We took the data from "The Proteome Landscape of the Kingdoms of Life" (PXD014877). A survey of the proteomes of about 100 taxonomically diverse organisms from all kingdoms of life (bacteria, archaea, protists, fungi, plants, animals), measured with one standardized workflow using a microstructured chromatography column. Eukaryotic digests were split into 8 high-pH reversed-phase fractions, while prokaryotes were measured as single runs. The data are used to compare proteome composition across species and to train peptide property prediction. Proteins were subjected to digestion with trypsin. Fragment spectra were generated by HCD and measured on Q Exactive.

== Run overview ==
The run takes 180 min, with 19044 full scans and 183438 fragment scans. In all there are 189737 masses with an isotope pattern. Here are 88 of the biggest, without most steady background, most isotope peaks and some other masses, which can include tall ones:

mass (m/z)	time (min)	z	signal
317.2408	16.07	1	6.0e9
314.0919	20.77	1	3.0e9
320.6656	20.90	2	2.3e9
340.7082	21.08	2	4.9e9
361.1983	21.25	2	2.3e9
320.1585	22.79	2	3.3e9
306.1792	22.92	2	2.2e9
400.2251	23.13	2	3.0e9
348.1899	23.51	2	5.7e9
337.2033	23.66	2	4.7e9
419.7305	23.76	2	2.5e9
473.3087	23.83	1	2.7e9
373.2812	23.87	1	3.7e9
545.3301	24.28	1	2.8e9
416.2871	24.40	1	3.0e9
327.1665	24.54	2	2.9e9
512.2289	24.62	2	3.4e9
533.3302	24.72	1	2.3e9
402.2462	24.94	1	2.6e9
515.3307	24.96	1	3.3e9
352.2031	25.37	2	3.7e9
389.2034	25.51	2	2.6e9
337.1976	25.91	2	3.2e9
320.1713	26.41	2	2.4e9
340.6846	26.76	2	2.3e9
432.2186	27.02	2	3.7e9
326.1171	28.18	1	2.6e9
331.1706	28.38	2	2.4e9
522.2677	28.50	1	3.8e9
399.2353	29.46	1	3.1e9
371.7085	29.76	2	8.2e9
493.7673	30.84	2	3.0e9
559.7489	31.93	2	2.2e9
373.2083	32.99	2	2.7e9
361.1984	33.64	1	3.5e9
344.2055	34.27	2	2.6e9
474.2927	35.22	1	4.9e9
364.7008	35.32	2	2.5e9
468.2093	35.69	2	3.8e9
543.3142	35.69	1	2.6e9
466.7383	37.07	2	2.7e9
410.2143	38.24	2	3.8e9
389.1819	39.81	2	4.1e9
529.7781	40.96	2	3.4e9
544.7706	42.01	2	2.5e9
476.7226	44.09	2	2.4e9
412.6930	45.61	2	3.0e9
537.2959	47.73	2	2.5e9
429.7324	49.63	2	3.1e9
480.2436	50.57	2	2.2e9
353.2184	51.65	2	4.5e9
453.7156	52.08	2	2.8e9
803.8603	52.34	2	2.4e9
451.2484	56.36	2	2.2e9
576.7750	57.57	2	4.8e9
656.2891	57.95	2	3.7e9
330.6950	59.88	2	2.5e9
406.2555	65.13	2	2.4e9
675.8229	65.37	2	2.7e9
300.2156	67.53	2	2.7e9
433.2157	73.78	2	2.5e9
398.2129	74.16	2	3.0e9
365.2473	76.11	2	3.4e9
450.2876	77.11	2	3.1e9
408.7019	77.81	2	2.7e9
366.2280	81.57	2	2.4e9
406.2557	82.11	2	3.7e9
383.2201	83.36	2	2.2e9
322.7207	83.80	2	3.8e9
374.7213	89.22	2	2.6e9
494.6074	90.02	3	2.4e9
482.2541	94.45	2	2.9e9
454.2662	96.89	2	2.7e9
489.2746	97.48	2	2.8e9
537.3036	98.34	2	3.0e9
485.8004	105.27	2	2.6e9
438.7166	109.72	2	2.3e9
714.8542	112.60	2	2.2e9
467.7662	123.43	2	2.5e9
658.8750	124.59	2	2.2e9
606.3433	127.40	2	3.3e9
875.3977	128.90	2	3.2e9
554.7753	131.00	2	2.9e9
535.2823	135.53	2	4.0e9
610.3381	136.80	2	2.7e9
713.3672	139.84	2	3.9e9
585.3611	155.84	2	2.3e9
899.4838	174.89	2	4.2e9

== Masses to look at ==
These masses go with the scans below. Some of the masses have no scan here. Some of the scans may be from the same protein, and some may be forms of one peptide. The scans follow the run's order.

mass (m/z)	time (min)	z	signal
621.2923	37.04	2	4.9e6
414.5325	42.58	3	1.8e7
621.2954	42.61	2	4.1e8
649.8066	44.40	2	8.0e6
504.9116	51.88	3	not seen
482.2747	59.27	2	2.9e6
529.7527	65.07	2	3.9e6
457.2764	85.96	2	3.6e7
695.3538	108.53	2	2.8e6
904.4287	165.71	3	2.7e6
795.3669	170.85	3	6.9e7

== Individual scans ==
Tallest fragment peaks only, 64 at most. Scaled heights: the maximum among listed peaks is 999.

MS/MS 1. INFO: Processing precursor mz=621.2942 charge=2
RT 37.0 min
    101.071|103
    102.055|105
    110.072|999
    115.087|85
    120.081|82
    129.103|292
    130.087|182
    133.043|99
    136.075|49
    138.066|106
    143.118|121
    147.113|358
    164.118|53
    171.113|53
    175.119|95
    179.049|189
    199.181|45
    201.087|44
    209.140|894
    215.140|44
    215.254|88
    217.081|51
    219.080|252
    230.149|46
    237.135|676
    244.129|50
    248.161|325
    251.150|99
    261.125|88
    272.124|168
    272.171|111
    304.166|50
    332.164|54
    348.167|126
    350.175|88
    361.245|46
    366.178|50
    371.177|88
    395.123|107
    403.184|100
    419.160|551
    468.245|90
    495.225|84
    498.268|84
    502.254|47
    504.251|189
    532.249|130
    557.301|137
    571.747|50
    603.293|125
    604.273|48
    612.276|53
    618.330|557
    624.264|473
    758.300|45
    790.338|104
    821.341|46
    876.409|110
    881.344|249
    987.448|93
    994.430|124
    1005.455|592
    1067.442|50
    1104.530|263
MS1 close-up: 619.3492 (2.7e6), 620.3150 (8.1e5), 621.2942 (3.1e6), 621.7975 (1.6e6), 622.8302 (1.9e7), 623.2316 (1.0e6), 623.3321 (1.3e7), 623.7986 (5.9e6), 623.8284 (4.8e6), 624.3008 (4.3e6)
Peptide matches:
* HVEEEPC(cam)ITK [99%]
From: Cell growth-regulating nucleolar protein (LYAR, A0A8V0Y4W0)
Ions assigned: immonium E 102.06; immonium H 110.07; y(1)-H2O 129.10; y(1)-NH3 130.09; immonium C(cam) 133.04; y(1) 147.11; a(2) 209.14; int. IT 215.14; y(2)-H2O 230.15; b(2) 237.14; y(2) 248.16; b(3)-H2O 348.17; y(3) 361.25; b(3) 366.18; int. PC(cam)I 371.18; b(4) 495.23; y(4)-NH3 504.25; y(5) 618.33; b(5) 624.26; y(7) 876.41; b(7) 881.34; y(8)-H2O 987.45; b(8) 994.43; y(8) 1005.46; y(9) 1104.53

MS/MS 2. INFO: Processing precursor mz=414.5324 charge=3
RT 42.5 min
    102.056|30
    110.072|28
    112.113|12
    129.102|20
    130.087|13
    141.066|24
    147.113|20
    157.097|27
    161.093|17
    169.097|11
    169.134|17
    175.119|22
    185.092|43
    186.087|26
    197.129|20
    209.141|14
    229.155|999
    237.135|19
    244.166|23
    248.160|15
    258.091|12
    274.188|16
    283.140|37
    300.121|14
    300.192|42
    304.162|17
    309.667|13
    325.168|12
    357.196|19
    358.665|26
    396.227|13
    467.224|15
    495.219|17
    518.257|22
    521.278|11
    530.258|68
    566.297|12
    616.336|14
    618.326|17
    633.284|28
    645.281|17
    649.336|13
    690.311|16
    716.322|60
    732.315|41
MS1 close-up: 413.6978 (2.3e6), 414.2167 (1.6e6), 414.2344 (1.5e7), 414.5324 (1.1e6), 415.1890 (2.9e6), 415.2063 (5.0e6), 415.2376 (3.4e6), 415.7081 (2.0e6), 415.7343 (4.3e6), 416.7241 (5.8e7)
Same neutral mass as scan 1, at another charge, but 5 min later. The peaks in common include that scan's b(2), b(4), y(1), y(2) and y(5).
Peptide matches:
* HVEEEPC(cam)ITK [90%]
From: Cell growth-regulating nucleolar protein (LYAR, A0A8V0Y4W0)
Ions assigned: immonium E 102.06; immonium H 110.07; y(1)-H2O 129.10; y(1)-NH3 130.09; y(1) 147.11; a(2) 209.14; b(2) 237.14; y(2) 248.16; y(5)^2 309.67; a(4) 467.22; b(4) 495.22; y(4) 521.28; y(5) 618.33

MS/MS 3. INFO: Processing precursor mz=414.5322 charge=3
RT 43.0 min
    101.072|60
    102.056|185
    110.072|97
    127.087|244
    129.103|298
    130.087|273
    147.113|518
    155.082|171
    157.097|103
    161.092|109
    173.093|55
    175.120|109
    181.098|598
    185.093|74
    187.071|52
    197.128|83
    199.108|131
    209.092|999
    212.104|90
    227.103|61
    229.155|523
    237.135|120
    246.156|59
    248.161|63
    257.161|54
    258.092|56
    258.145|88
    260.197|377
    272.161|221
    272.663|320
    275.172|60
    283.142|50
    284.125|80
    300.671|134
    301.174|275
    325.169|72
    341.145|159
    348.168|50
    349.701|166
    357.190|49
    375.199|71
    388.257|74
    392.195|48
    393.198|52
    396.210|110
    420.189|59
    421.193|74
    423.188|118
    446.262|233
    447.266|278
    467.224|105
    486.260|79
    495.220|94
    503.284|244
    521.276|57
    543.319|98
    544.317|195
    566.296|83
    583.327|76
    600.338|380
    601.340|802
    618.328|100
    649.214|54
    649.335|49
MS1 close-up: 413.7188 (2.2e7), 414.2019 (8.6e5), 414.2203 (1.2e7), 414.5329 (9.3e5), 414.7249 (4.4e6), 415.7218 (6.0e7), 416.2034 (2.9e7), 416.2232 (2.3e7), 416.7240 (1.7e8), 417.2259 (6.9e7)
Same precursor as scan 2. Shared peaks include scan 2's b(2), b(4), y(1), y(2), y(4) and y(5).
Peptide matches:
* HVEEEPC(cam)ITK [90%]
From: Cell growth-regulating nucleolar protein (LYAR, A0A8V0Y4W0)
Ions assigned: immonium E 102.06; immonium H 110.07; y(1)-H2O 129.10; y(1)-NH3 130.09; y(1) 147.11; b(2) 237.14; y(2) 248.16; b(3)-H2O 348.17; a(4) 467.22; b(4) 495.22; y(4) 521.28; y(5) 618.33

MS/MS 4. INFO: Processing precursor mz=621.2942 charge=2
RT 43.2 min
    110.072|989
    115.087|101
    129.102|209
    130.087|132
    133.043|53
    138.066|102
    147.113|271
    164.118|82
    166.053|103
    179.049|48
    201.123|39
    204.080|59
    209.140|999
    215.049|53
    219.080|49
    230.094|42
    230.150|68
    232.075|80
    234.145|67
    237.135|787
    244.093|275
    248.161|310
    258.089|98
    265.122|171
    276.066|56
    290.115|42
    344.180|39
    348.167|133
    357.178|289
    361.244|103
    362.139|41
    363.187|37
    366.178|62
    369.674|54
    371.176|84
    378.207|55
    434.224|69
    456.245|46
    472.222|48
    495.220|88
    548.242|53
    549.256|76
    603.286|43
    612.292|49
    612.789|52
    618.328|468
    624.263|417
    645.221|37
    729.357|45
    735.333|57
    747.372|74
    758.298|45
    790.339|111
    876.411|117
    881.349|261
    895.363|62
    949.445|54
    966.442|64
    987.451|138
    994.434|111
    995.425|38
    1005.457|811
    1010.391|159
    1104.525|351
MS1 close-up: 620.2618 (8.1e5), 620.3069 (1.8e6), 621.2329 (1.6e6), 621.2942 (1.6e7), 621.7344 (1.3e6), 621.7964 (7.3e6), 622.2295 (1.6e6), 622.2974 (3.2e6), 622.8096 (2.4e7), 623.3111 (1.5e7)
Same precursor as scan 1, but 6 min later. The peaks in common include scan 1's b(8), y(1), y(2), y(3), y(5), y(7), y(8) and y(9).
Peptide matches:
* HVEEEPC(cam)ITK [99%]
From: Cell growth-regulating nucleolar protein (LYAR, A0A8V0Y4W0)
Ions assigned: immonium H 110.07; y(1)-H2O 129.10; y(1)-NH3 130.09; immonium C(cam) 133.04; y(1) 147.11; a(2) 209.14; int. PC(cam)-CO 230.09; y(2)-H2O 230.15; b(2) 237.14; y(2) 248.16; int. PC(cam) 258.09; b(3)-H2O 348.17; y(3) 361.24; b(3) 366.18; int. PC(cam)I 371.18; int. PC(cam)IT 472.22; b(4) 495.22; b(9)^2 548.24; prec-H2O^2 612.29; prec-NH3^2 612.79; y(5) 618.33; b(5) 624.26; y(6)-H2O 729.36; y(6) 747.37; y(7) 876.41; b(7) 881.35; a(8) 966.44; y(8)-H2O 987.45; b(8) 994.43; y(8) 1005.46; y(9) 1104.53

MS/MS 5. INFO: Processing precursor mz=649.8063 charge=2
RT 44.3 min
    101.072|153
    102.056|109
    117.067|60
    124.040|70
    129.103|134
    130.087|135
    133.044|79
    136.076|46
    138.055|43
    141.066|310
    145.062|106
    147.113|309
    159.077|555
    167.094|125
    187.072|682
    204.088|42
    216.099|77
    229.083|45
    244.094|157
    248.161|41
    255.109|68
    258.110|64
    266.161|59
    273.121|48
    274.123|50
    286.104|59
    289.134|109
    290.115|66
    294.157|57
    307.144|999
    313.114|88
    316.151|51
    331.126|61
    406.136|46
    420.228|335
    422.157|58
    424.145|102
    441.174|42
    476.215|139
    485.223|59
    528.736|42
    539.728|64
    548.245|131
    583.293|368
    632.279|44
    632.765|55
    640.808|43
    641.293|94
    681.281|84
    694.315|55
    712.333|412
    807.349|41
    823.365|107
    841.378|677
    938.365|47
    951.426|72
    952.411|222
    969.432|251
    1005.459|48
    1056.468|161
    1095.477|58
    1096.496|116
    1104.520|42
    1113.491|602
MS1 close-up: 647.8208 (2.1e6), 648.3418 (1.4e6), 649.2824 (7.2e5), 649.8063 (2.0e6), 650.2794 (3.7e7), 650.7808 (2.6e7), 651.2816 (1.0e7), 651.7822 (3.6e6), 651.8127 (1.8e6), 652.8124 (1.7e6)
Peptide matches:
* QLSQEEFAAM(ox)K at M+1 [85%]
Ions assigned: a(1) 101.07; immonium E 102.06; y(1)-H2O 129.10; y(1)-NH3 130.09; y(1) 147.11; int. AAM(ox) 290.12; y(8)-H2O^2 476.22; y(8)^2 485.22; y(9)^2 528.74; y(5) 583.29; y(6)-H2O 694.32; y(6) 712.33; y(7)-H2O 823.37; y(7) 841.38; y(8)-H2O 951.43; y(8)-NH3 952.41; y(8) 969.43; y(9) 1056.47

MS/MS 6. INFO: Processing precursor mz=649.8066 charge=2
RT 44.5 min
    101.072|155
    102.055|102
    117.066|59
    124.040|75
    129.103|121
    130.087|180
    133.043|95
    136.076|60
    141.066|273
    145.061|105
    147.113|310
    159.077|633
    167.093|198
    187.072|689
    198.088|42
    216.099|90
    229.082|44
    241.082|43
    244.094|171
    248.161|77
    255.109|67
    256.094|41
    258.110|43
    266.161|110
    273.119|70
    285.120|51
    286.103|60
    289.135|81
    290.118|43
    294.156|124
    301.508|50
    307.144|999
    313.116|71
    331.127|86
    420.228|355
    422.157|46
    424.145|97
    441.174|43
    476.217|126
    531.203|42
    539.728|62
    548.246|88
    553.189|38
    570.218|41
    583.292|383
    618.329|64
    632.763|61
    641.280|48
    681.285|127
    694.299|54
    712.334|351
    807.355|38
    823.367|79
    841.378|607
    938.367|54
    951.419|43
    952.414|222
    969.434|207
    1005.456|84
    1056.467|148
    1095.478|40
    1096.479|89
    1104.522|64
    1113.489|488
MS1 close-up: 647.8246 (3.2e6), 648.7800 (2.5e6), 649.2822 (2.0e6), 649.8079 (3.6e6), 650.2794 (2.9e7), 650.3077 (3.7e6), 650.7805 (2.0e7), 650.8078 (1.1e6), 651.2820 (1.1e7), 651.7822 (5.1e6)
Peptide matches:
* H(cam)VEEEPC(cam)ITK [35%]
From: Cell growth-regulating nucleolar protein (LYAR, A0A8V0Y4W0), if the peptide is right
Ions assigned: immonium E 102.06; y(1)-H2O 129.10; y(1)-NH3 130.09; immonium C(cam) 133.04; y(1) 147.11; a(1) 167.09; y(2) 248.16; a(2) 266.16; b(2) 294.16; y(5) 618.33; b(5) 681.29; b(7) 938.37; y(8) 1005.46; y(9) 1104.52

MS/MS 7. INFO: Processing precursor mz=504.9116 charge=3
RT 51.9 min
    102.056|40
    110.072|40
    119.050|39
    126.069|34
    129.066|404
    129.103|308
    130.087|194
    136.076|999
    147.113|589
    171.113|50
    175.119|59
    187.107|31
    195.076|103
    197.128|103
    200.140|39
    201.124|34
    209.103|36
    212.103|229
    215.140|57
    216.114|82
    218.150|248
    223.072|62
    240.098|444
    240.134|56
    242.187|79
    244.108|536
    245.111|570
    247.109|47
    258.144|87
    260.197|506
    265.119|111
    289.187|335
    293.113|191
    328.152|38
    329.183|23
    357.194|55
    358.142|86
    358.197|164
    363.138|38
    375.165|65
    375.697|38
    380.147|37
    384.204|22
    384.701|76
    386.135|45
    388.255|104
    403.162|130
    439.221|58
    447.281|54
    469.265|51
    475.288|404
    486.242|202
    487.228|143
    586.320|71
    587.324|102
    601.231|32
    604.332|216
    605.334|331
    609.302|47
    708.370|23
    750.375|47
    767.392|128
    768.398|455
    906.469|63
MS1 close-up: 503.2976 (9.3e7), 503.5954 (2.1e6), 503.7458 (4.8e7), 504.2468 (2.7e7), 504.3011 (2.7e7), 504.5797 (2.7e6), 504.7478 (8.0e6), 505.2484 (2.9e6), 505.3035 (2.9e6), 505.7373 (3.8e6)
Peptide matches: unknown

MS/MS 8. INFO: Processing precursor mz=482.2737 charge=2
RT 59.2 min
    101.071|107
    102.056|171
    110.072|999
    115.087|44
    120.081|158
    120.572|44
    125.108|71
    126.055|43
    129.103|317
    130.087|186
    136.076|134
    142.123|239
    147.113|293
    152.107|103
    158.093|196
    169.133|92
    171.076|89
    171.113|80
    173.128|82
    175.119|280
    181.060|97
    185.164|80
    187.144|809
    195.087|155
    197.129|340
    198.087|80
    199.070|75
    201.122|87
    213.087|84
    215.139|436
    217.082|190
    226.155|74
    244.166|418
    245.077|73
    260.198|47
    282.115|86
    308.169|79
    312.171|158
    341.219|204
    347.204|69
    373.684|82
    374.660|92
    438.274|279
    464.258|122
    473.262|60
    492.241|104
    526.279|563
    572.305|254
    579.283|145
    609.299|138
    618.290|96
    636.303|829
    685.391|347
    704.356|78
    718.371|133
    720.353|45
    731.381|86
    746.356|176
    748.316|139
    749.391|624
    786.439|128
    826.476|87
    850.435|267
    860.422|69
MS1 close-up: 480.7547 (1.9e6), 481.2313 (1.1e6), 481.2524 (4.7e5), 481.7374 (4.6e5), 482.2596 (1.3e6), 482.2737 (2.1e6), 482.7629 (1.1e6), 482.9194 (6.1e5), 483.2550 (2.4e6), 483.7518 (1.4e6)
Peptide matches:
* HGIFAPPPK [99%]
From: Centrosomal protein 350 (CEP350, A0A8V0Y6V7)
Ions assigned: immonium H 110.07; immonium F 120.08; y(1)-H2O 129.10; y(1)-NH3 130.09; y(1) 147.11; b(2) 195.09; y(2)-H2O 226.16; y(2) 244.17; b(3) 308.17; b(6)^2 312.17; y(3) 341.22; y(4) 438.27; prec-H2O^2 473.26; b(5) 526.28; y(8) 826.48

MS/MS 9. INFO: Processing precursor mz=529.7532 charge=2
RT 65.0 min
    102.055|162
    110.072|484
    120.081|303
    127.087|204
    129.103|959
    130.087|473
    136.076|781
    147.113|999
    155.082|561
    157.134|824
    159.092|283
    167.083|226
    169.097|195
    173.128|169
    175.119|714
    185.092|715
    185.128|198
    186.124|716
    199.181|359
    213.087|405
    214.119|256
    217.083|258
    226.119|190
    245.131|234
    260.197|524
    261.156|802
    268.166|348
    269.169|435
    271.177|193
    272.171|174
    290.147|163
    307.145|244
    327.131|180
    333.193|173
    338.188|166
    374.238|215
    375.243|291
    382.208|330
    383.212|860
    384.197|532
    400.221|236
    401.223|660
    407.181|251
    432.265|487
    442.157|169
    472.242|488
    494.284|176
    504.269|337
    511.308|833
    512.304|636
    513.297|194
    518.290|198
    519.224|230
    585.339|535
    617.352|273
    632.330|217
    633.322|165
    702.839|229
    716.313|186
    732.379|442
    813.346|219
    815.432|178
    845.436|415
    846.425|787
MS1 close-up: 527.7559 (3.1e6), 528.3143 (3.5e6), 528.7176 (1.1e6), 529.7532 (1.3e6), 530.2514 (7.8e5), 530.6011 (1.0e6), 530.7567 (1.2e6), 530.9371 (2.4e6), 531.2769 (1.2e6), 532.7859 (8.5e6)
Peptide matches:
* DPNDLDEIK [99%]
From: Centrosomal protein 350 (CEP350, A0A8V0Y6V7)
Ions assigned: immonium E 102.06; y(1)-H2O 129.10; y(1)-NH3 130.09; y(1) 147.11; a(2) 185.09; b(2) 213.09; y(2) 260.20; b(3) 327.13; b(4) 442.16; y(8)^2 472.24; y(4) 504.27; y(5) 617.35; y(6) 732.38; y(7) 846.43

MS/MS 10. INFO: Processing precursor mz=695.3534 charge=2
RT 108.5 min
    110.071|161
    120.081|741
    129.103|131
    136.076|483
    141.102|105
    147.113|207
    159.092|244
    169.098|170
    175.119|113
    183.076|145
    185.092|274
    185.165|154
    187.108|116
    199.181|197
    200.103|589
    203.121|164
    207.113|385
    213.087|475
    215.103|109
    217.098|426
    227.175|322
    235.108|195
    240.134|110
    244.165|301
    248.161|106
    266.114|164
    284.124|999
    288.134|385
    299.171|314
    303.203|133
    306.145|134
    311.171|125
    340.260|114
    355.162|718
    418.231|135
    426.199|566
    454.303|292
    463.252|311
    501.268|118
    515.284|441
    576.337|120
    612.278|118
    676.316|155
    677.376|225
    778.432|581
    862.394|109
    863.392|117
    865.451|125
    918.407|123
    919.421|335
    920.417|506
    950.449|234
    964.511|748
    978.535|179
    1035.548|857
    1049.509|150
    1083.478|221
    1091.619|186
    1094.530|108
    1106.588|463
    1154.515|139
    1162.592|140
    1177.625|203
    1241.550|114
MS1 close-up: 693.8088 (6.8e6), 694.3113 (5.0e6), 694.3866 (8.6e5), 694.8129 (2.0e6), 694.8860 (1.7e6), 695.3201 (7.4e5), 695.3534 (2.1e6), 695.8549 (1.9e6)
Peptide matches:
* DPAAAWTTLSQTK [99%]
From: Centrosomal protein 350 (CEP350, A0A8V0Y6V7)
Ions assigned: y(1)-H2O 129.10; int. PA-CO 141.10; y(1) 147.11; immonium W 159.09; int. PA 169.10; a(2) 185.09; b(2) 213.09; int. PAA 240.13; y(2) 248.16; b(3)-H2O 266.11; b(3) 284.12; int. WT 288.13; int. PAAA 311.17; b(4) 355.16; b(5) 426.20; y(4) 463.25; y(5) 576.34; b(6) 612.28; y(7) 778.43; y(8) 964.51; y(9) 1035.55; y(10) 1106.59; y(11) 1177.63

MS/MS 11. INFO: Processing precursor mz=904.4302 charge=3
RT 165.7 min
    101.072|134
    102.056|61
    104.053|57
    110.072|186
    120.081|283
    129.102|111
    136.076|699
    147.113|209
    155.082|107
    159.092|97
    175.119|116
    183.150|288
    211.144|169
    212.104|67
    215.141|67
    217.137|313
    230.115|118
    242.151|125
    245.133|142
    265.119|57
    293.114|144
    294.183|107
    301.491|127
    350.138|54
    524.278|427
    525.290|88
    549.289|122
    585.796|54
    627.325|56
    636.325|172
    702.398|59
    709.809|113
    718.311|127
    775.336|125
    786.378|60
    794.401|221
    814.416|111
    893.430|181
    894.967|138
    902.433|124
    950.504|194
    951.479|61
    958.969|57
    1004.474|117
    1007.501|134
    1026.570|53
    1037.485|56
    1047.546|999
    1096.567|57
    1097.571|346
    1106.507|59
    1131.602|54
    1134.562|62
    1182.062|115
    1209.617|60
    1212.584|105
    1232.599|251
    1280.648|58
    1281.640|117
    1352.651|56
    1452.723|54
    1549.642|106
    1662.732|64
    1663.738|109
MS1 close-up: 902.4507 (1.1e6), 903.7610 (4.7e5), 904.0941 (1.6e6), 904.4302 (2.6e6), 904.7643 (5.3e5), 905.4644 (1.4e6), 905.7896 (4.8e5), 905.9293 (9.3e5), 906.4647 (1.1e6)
Peptide matches:
* MLGTC(cam)VSHTAFDDNLPGVGNLSEFK at M+2 [90%]
From: Centrosomal protein 350 (CEP350, A0A8V0Y6V7)
Ions assigned: immonium E 102.06; immonium M 104.05; immonium H 110.07; immonium F 120.08; y(1)-H2O 129.10; y(1) 147.11; a(2) 217.14; b(2) 245.13; y(2) 294.18; y(10)^2 524.28; b(13)^2 718.31; b(14)^2 775.34; y(7) 794.40; y(9) 950.50; y(10) 1047.55; b(14) 1549.64; b(15) 1662.73; b(15)+i 1663.74

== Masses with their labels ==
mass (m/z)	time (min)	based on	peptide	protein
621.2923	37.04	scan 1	HVEEEPC(cam)ITK	LYAR
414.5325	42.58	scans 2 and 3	HVEEEPC(cam)ITK	LYAR
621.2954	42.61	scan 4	HVEEEPC(cam)ITK	LYAR
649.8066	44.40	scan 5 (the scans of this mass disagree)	QLSQEEFAAM(ox)K at M+1	-
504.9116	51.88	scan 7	unknown	-
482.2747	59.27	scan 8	HGIFAPPPK	CEP350
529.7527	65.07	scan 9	DPNDLDEIK	CEP350
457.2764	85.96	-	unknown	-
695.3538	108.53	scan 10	DPAAAWTTLSQTK	CEP350
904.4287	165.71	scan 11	MLGTC(cam)VSHTAFDDNLPGVGNLSEFK at M+2	CEP350
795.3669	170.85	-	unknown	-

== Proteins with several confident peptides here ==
- Scans 8, 9, 10 and 11: 4 peptides of Centrosomal protein 350 (CEP350, A0A8V0Y6V7). These scans cover residues 26-38, 884-908, 2598-2606 and 3070-3078 of its 3173 residues.